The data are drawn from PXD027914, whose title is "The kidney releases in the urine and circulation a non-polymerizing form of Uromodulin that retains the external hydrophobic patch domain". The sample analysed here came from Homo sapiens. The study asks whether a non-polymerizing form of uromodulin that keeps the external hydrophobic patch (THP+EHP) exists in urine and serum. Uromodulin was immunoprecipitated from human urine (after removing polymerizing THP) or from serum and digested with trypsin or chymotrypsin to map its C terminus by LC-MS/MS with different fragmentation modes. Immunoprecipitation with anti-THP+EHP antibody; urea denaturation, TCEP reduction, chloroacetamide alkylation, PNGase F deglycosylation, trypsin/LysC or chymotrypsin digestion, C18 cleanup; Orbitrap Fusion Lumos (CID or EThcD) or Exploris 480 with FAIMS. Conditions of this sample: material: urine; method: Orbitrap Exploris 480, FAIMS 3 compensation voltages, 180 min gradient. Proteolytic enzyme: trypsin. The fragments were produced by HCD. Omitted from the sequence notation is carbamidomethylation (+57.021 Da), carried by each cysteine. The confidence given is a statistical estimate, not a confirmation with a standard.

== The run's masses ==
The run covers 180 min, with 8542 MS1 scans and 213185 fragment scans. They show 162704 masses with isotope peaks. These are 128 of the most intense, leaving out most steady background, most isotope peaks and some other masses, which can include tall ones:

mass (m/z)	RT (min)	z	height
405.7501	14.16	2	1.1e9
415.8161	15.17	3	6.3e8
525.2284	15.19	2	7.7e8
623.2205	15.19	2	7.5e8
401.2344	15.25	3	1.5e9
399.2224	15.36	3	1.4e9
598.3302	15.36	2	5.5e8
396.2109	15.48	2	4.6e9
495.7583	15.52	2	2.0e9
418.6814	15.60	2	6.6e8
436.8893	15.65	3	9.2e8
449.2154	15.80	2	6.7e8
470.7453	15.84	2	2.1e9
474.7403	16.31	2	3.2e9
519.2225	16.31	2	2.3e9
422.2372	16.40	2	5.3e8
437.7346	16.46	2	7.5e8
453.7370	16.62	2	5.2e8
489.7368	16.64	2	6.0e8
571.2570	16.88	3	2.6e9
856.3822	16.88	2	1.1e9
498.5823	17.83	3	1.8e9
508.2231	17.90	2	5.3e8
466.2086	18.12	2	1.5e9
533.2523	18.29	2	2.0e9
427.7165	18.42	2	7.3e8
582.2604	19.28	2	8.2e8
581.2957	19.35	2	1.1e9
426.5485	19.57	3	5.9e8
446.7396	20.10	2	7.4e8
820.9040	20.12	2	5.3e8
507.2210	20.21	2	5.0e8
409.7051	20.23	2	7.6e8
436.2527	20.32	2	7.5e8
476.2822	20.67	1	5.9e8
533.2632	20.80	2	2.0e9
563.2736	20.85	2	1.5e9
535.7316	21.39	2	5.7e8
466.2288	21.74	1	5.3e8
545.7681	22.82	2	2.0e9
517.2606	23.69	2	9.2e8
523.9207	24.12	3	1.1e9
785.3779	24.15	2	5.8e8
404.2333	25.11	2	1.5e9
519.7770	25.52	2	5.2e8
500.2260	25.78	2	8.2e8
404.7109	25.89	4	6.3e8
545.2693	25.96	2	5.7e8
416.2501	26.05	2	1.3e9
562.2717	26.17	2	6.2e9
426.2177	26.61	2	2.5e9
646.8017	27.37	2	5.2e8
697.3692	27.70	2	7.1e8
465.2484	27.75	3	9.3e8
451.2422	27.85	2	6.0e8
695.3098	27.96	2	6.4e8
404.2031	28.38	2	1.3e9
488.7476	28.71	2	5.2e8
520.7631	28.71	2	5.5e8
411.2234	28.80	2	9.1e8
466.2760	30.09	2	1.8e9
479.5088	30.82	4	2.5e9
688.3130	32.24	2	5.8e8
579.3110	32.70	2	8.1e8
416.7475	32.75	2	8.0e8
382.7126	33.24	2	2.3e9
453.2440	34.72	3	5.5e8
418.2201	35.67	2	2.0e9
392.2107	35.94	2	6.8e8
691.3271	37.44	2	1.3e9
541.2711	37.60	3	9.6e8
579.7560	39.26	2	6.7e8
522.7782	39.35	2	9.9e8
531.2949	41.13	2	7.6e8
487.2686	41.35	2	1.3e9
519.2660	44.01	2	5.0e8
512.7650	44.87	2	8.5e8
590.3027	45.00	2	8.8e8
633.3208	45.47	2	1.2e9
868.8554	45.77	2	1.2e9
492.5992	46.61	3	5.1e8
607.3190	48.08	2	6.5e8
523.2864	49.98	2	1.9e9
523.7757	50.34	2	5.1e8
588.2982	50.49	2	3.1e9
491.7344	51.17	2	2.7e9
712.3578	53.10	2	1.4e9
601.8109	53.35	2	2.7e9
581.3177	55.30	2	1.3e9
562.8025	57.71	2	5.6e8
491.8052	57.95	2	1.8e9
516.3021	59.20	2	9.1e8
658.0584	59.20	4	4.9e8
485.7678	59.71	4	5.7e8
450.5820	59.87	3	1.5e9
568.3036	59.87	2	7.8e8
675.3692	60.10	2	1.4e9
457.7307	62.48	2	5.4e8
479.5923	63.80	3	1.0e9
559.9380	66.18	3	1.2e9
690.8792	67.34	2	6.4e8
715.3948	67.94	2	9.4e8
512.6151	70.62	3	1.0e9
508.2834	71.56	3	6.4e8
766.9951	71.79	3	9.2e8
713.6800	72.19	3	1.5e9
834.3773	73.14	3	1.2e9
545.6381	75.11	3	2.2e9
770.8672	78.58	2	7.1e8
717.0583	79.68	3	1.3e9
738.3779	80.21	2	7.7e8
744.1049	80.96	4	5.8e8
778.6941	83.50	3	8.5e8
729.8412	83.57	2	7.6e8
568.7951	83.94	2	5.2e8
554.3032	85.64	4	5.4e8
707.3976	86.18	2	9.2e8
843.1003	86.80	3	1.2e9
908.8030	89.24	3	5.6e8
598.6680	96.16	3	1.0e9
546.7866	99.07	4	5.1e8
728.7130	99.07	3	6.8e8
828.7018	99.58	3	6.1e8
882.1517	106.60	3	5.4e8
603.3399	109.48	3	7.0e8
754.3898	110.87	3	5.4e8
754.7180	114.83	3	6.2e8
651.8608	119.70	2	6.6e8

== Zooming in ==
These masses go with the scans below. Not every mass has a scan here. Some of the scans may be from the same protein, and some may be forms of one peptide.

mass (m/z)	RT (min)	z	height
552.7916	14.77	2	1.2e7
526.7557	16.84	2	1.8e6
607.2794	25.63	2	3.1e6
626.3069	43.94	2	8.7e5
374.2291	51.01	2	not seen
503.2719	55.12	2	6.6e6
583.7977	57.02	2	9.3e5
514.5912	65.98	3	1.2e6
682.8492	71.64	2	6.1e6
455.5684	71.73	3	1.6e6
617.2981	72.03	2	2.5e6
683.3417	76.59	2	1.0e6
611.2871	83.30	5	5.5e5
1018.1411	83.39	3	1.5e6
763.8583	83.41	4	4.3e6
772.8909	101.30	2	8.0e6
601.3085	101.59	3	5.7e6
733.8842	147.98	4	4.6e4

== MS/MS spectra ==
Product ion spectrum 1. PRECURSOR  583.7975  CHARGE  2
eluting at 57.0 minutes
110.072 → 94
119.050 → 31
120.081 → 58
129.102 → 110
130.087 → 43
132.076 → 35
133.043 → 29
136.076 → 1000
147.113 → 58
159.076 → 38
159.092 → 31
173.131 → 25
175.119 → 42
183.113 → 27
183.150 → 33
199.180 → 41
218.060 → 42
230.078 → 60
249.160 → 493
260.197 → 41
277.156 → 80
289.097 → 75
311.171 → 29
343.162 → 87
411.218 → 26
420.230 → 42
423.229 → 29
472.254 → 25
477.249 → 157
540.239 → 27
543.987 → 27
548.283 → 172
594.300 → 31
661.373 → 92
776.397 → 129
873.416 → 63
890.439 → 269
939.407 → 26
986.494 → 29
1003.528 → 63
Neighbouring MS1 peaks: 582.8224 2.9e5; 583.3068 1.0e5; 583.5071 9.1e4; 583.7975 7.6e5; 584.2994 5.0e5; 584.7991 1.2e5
Explained peaks:
147.113: y1
260.197: y2
420.230: y3
477.249: y4
548.283: y5
661.373: y6
776.397: y7
890.439: y8
1003.528: y9
277.156: b2
129.102: y1-H2O
130.087: y1-NH3
873.416: y8-NH3
986.494: y9-NH3
249.160: a2
218.060: int GC
230.078: int ND
289.097: int AGC
343.162: int LND
133.043: imm. C(cam)
136.076: imm. Y
Leading candidate: YLNDLAGCIK (99%)

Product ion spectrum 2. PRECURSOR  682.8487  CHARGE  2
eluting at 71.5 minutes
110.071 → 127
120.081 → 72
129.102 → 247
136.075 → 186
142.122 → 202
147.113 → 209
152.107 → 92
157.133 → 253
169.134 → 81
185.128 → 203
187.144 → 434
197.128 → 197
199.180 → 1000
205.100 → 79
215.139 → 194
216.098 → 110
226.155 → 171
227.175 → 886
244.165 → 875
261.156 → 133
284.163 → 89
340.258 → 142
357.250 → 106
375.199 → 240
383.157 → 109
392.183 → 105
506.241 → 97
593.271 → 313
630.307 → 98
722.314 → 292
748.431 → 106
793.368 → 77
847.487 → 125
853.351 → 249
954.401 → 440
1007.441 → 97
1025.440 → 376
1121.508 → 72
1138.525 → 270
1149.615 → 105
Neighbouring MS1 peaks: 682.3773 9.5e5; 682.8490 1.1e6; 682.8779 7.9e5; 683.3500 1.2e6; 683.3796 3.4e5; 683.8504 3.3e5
Explained peaks:
147.113: y1
261.156: y3
375.199: y4
506.241: y5
593.271: y6
722.314: y7
853.351: y8
954.401: y9
1025.440: y10
1138.525: y11
227.175: b2
340.258: b3
129.102: y1-H2O
199.180: a2
157.133: int LA-CO
185.128: int LA
Leading candidate: LLLATMESMNGGK (99%)

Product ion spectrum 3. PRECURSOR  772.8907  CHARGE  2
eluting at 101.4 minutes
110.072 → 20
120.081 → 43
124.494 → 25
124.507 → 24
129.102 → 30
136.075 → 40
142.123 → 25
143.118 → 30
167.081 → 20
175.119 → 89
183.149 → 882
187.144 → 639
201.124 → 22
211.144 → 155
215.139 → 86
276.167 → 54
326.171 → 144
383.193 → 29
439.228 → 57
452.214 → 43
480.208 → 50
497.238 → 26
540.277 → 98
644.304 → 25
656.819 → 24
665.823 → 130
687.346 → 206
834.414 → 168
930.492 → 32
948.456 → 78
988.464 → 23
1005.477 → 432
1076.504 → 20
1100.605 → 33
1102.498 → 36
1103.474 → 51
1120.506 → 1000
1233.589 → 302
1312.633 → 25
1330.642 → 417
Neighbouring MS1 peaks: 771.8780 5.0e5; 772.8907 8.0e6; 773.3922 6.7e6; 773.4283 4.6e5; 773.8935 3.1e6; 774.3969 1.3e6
Explained peaks:
175.119: y1
276.167: y2
439.228: y3
540.277: y4
687.346: y5
834.414: y6
948.456: y7
1005.477: y8
1120.506: y9
1233.589: y10
1330.642: y11
665.823: y11++
215.139: b2
1102.498: y9-H2O
1103.474: y9-NH3
1312.633: y11-H2O
656.819: y11-H2O++
187.144: a2
183.149: int IP-CO
211.144: int IP
326.171: int PID
383.193: int PIDG
497.238: int PIDGN
644.304: int PIDGNF
120.081: imm. F
136.075: imm. Y
Leading candidate: TIPIDGNFFTYTR (99%)

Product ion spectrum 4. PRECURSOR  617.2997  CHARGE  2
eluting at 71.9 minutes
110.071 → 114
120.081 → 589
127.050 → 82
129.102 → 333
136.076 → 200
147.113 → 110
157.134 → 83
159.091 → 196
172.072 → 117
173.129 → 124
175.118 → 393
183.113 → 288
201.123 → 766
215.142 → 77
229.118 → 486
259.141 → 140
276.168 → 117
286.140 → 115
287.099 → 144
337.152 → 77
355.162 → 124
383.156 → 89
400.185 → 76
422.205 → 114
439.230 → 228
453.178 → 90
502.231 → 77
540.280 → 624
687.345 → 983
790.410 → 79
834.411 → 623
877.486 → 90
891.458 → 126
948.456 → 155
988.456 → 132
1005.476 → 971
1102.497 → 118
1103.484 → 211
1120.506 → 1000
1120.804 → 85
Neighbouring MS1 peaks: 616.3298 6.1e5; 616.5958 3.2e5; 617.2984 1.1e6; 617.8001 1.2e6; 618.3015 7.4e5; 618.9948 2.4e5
Relative to scan 3, this peptide measures about 311.18 Da lighter. Shared peaks include scan 3's y2, y3, y4, y5, y6, y7, y8 and y9.
Explained peaks:
175.118: y1
276.168: y2
439.230: y3
540.280: y4
687.345: y5
834.411: y6
948.456: y7
1005.476: y8
1120.506: y9
229.118: b2
286.140: b3
400.185: b4
259.141: y2-NH3
422.205: y3-NH3
988.456: y8-NH3
1102.497: y9-H2O
1103.484: y9-NH3
383.156: b4-NH3
201.123: a2
172.072: int GN
287.099: int DGN
120.081: imm. F
136.076: imm. Y
Leading candidate: IDGNFFTYTR (99%)

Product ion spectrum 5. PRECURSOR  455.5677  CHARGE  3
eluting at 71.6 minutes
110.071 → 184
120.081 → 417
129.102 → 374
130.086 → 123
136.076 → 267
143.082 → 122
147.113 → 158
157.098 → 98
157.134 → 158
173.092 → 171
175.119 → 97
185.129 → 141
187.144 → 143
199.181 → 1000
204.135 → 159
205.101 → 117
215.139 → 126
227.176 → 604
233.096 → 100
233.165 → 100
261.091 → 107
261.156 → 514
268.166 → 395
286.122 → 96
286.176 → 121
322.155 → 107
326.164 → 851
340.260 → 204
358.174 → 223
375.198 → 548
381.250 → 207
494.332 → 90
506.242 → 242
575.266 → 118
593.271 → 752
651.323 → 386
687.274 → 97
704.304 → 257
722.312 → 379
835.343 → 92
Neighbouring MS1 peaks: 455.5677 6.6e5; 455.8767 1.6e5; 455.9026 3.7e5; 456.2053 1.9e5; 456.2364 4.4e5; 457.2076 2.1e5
Same neutral mass as scan 2, at another charge and at about the same time. The peaks in common include that scan's b2, b3, y1, y3, y4, y5, y6 and y7.
Explained peaks:
147.113: y1
204.135: y2
261.156: y3
375.198: y4
506.242: y5
593.271: y6
722.312: y7
227.176: b2
340.260: b3
129.102: y1-H2O
130.086: y1-NH3
358.174: y4-NH3
575.266: y6-H2O
704.304: y7-H2O
835.343: y8-H2O
494.332: b5-H2O
199.181: a2
157.134: int LA-CO
173.092: int AT
185.129: int LA
205.101: int TM-CO
233.096: int TM
261.091: int ME
268.166: int LAT-H2O
286.176: int LAT
Leading candidate: LLLATMESMNGGK (99%)

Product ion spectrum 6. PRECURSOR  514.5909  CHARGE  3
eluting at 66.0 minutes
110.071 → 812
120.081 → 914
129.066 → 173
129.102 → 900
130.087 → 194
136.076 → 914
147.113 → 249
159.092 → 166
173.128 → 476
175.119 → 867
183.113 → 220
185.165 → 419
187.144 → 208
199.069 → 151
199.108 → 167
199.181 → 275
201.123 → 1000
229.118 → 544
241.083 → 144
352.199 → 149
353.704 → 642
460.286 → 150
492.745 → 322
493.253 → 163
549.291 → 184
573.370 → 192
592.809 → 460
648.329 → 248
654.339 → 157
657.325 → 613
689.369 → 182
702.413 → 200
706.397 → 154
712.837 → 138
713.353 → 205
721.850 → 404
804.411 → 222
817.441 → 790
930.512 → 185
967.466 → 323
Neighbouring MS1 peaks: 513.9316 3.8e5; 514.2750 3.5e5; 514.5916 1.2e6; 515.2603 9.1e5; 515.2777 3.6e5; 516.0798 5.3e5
Explained peaks:
175.119: y1
706.397: y5
353.704: y5++
492.745: y7++
549.291: y8++
592.809: y9++
657.325: y10++
721.850: y11++
229.118: b2
689.369: y5-NH3
804.411: y6-NH3
967.466: y7-NH3
648.329: y10-H2O++
712.837: y11-H2O++
201.123: a2
120.081: imm. F
136.076: imm. Y
Leading candidate: VEESIYDEFVRR (99%)

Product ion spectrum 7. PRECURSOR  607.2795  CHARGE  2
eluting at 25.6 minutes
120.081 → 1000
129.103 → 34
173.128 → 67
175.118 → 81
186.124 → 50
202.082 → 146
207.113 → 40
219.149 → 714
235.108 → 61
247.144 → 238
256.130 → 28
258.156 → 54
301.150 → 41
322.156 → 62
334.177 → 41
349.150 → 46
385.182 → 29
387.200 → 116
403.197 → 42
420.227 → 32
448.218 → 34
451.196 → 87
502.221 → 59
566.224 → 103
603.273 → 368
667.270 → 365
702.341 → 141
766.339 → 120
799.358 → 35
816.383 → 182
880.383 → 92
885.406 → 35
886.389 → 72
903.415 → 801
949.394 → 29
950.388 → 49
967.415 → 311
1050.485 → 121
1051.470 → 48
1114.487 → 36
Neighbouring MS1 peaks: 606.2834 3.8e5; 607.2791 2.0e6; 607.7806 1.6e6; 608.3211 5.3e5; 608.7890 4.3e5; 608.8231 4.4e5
Explained peaks:
175.118: y1
322.156: y2
451.196: y3
566.224: y4
667.270: y5
766.339: y6
880.383: y7
967.415: y8
1114.487: y9
247.144: b2
334.177: b3
448.218: b4
258.156: y2-CH4SO
387.200: y3-CH4SO
603.273: y5-CH4SO
702.341: y6-CH4SO
816.383: y7-CH4SO
903.415: y8-CH4SO
949.394: y8-H2O
950.388: y8-NH3
1050.485: y9-CH4SO
219.149: a2
420.227: a4
202.082: int SN
207.113: int FS-CO
235.108: int FS
301.150: int SNV
349.150: int FSN
120.081: imm. F
Leading candidate: VFSNVTDEM[Oxidation]R (99%)

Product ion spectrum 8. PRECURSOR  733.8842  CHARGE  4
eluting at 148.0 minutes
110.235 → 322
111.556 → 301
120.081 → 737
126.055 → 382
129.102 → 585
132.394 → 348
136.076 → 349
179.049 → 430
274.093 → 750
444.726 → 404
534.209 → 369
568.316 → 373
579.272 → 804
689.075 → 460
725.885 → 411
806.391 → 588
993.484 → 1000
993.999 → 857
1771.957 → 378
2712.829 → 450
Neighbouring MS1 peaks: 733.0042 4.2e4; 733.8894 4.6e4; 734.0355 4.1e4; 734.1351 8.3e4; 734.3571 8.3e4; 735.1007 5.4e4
Explained peaks: no assignments
Leading candidate: unassigned

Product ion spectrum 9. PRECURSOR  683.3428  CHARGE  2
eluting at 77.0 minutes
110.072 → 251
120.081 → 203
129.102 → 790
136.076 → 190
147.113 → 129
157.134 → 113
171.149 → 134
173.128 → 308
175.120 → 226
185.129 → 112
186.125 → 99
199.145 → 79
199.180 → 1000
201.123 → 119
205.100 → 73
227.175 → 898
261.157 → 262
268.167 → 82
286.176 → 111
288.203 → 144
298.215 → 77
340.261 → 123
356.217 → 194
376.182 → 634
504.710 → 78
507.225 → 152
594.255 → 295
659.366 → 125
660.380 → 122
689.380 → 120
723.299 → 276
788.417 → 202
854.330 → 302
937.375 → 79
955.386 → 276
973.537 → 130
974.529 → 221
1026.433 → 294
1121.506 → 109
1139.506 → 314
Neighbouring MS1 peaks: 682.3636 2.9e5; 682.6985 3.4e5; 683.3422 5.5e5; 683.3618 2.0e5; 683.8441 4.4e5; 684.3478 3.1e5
Relative to scan 2, this peptide measures about 0.99 Da heavier. Recurring here: scan 2's b2, b3, y1 and y3. Shifted by that mass: that scan's y4 to 376.182, y5 to 507.225, y6 to 594.255, y7 to 723.299, y8 to 854.330.
Explained peaks:
147.113: y1
261.157: y3
376.182: y4
507.225: y5
594.255: y6
723.299: y7
854.330: y8
955.386: y9
1026.433: y10
1139.506: y11
227.175: b2
340.261: b3
129.102: y1-H2O
186.125: y2-H2O
937.375: y9-H2O
504.710: y10-H2O++
1121.506: y11-H2O
199.180: a2
157.134: int LA-CO
185.129: int LA
268.167: int LAT-H2O
286.176: int LAT
298.215: int LLA
Leading candidate: LLLATMESMN[Deamidated]GGK (99%)

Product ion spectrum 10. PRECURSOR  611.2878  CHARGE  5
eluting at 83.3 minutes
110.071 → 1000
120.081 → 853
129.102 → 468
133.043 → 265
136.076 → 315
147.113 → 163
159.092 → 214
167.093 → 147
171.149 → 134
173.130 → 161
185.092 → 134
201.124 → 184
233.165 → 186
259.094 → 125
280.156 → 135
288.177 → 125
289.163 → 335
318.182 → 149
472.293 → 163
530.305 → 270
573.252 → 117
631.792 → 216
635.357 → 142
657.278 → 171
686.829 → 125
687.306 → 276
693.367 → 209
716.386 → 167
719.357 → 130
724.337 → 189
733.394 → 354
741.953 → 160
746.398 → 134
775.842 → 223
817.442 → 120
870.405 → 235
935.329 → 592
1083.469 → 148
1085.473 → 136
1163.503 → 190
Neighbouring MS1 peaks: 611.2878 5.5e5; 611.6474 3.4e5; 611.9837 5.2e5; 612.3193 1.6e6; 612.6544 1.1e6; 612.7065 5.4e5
Explained peaks:
147.113: y1
1163.503: y10
631.792: y11++
775.842: y13++
472.293: b4
733.394: b6
129.102: y1-H2O
573.252: y10-H2O++
687.306: y12-NH3++
716.386: b6-NH3
686.829: b12-NH3++
657.278: int PATEEE
120.081: imm. F
133.043: imm. C(cam)
Leading candidate: KFPVFNPATEEELCQVEEGDKEDVDK (60%)

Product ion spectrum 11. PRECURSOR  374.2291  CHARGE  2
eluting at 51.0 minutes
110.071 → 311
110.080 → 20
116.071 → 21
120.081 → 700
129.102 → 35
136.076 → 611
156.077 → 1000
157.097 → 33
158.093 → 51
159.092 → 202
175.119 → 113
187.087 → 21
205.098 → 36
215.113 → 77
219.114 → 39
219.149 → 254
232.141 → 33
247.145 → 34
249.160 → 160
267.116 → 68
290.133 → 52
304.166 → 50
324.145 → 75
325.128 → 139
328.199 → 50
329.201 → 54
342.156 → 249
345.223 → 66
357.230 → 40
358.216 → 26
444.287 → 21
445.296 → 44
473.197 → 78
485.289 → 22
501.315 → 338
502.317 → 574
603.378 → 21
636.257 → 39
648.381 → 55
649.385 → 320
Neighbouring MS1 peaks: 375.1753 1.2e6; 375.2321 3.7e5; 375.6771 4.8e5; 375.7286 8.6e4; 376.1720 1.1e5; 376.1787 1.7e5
Explained peaks:
175.119: y1
232.141: y2
345.223: y3
501.315: y5
648.381: y6
247.145: b2
304.166: b3
158.093: y1-NH3
215.113: y2-NH3
328.199: y3-NH3
219.149: a2
120.081: imm. F
Leading candidate: VFGVLGR (99%)

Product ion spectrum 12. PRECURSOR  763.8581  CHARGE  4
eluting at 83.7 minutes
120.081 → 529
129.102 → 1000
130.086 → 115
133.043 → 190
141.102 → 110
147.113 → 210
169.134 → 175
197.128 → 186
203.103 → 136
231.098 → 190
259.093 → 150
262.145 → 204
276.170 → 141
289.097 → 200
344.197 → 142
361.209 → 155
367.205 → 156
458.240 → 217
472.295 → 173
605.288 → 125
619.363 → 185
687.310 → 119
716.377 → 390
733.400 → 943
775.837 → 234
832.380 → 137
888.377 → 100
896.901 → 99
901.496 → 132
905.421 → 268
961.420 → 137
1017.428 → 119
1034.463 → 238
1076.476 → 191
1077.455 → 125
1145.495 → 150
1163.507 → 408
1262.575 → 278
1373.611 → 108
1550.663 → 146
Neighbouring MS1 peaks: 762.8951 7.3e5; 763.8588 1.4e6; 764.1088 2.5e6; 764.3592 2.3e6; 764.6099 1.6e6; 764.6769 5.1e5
Explained peaks:
147.113: y1
361.209: y3
905.421: y8
1034.463: y9
1163.507: y10
1262.575: y11
1550.663: y13
775.837: y13++
832.380: y14++
896.901: y15++
961.420: y16++
1076.476: y18++
276.170: b2
472.295: b4
619.363: b5
733.400: b6
367.205: b6++
901.496: b8
129.102: y1-H2O
130.086: y1-NH3
1017.428: y9-NH3
1145.495: y10-H2O
1373.611: y12-NH3
687.310: y12-NH3++
716.377: b6-NH3
169.134: int PV-CO
197.128: int PV
203.103: int TE-CO
231.098: int TE
259.093: int EE
289.097: int CQ
344.197: int FPV
458.240: int PVFN
120.081: imm. F
133.043: imm. C(cam)
Leading candidate: KFPVFNPATEEELCQVEEGDKEDVDK (99%)

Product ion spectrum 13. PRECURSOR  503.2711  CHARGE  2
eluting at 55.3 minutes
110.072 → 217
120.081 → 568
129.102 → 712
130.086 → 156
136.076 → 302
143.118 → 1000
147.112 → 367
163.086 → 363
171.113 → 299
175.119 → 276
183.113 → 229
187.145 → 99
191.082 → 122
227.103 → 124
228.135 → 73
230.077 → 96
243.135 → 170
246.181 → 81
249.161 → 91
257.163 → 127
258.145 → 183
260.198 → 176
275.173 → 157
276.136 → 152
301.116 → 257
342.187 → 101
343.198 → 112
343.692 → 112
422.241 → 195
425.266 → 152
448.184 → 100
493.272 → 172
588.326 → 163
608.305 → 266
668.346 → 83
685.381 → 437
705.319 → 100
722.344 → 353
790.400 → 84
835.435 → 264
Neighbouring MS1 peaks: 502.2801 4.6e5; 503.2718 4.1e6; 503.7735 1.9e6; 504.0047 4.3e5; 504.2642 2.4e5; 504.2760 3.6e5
Explained peaks:
147.112: y1
275.173: y2
422.241: y3
493.272: y4
608.305: y5
722.344: y6
835.435: y7
171.113: b2
129.102: y1-H2O
130.086: y1-NH3
257.163: y2-H2O
258.145: y2-NH3
705.319: y6-NH3
143.118: a2
228.135: int LN
230.077: int ND
276.136: int FQ
301.116: int NDA
448.184: int NDAF
120.081: imm. F
Leading candidate: GLLNDAFQK (99%)

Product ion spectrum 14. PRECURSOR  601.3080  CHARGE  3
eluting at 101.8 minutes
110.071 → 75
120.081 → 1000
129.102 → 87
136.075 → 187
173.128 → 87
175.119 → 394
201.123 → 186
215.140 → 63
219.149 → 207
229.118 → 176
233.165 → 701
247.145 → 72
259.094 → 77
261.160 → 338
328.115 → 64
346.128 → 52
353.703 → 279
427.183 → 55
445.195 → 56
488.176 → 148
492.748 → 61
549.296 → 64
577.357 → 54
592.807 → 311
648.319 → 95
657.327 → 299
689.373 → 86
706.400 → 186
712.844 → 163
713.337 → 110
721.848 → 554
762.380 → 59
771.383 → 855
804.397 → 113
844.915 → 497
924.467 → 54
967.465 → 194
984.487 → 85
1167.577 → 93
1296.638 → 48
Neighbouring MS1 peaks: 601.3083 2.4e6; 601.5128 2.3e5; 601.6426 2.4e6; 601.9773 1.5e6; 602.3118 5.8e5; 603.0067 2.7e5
Compared with scan 6, the neutral mass is about 260.15 Da heavier. Recurring here: scan 6's y1, y5, y5++, y7++, y8++, y9++, y10++ and y11++.
Explained peaks:
175.119: y1
577.357: y4
706.400: y5
353.703: y5++
984.487: y7
492.748: y7++
549.296: y8++
592.807: y9++
657.327: y10++
721.848: y11++
771.383: y12++
844.915: y13++
261.160: b2
689.373: y5-NH3
804.397: y6-NH3
967.465: y7-NH3
1167.577: y9-NH3
648.319: y10-H2O++
712.844: y11-H2O++
713.337: y11-NH3++
762.380: y12-H2O++
233.165: a2
173.128: int SI-CO
201.123: int SI
219.149: int FV-CO
229.118: int VE
247.145: int FV
259.094: int EE
445.195: int VEES
120.081: imm. F
136.075: imm. Y
Leading candidate: IFVEESIYDEFVRR (99%)

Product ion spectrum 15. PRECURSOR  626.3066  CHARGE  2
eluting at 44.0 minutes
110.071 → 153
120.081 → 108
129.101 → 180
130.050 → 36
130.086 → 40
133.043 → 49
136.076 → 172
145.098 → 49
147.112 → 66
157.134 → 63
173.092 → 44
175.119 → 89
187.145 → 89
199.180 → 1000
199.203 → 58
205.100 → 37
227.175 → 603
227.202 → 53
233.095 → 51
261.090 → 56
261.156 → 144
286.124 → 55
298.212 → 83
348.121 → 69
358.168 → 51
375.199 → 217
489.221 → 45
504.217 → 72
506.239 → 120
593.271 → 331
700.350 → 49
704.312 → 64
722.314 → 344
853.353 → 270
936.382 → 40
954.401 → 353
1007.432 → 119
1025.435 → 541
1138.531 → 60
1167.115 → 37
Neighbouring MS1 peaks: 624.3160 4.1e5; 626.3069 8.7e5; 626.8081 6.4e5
Against scan 5, this peptide measures about 113.08 Da lighter. Recurring here: that scan's b2, y1, y3, y4, y5, y6 and y7.
Explained peaks:
147.112: y1
261.156: y3
375.199: y4
506.239: y5
593.271: y6
722.314: y7
853.353: y8
954.401: y9
1025.435: y10
1138.531: y11
227.175: b2
298.212: b3
129.101: y1-H2O
130.086: y1-NH3
358.168: y4-NH3
936.382: y9-H2O
1007.432: y10-H2O
504.217: y10-H2O++
199.180: a2
145.098: int AT-CO
173.092: int AT
205.100: int TM-CO
233.095: int TM
261.090: int ME
348.121: int MES
Leading candidate: LLATMESMNGGK (99%)

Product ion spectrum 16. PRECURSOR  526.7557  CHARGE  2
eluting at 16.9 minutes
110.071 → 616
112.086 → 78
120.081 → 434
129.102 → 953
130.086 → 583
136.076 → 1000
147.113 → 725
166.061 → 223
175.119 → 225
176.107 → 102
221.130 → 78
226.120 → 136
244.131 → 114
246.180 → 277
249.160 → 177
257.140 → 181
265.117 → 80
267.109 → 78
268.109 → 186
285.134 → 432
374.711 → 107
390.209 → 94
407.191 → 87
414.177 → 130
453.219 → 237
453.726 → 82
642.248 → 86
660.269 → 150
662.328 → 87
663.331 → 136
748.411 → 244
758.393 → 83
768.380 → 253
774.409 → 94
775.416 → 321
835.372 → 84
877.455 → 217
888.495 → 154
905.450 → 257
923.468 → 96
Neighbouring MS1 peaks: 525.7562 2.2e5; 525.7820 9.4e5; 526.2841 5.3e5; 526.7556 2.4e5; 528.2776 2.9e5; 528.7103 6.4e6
Explained peaks:
147.113: y1
246.180: y2
768.380: y6
905.450: y7
453.219: y7++
285.134: b2
414.177: b3
129.102: y1-H2O
130.086: y1-NH3
660.269: b5-H2O
257.140: a2
265.117: int YT
267.109: int HE
110.071: imm. H
120.081: imm. F
136.076: imm. Y
Leading candidate: FHEYTEVK (98%)

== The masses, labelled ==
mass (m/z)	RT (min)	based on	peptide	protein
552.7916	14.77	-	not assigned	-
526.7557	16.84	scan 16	FHEYTEVK	ALDH1A1
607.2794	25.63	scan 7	VFSNVTDEM[Oxidation]R	ALDH1A1
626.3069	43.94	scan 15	LLATMESMNGGK	ALDH1A1
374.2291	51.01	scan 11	VFGVLGR	EPHX2
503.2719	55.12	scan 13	GLLNDAFQK	EPHX2
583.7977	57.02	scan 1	YLNDLAGCIK	ALDH1A1
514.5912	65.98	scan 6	VEESIYDEFVRR	ALDH1A1
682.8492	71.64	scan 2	LLLATMESMNGGK	ALDH1A1
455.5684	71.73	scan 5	LLLATMESMNGGK	ALDH1A1
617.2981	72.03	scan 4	IDGNFFTYTR	ALDH1A1
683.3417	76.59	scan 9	LLLATMESMN[Deamidated]GGK	ALDH1A1
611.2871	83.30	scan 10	KFPVFNPATEEELCQVEEGDKEDVDK (uncertain)	ALDH1A1, if the peptide is right
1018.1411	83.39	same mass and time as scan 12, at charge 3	KFPVFNPATEEELCQVEEGDKEDVDK	ALDH1A1
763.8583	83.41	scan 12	KFPVFNPATEEELCQVEEGDKEDVDK	ALDH1A1
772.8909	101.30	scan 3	TIPIDGNFFTYTR	ALDH1A1
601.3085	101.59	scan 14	IFVEESIYDEFVRR	ALDH1A1
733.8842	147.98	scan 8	not assigned	-

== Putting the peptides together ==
- Scans 1, 2, 3, 4, 5, 6, 7, 9, 12, 14, 15 and 16: 10 peptides of Aldehyde dehydrogenase 1A1 (ALDH1A1, P00352). These scans cover residues 37-62, 101-113, 119-128, 144-156, 309-322, 386-395 and 483-490 of its 501 residues. Scan 10 may belong here too.
- Scans 11 and 13: 2 peptides of Bifunctional epoxide hydrolase 2 (EPHX2, P34913). These scans cover residues 19-25 and 35-43 of its 555 residues.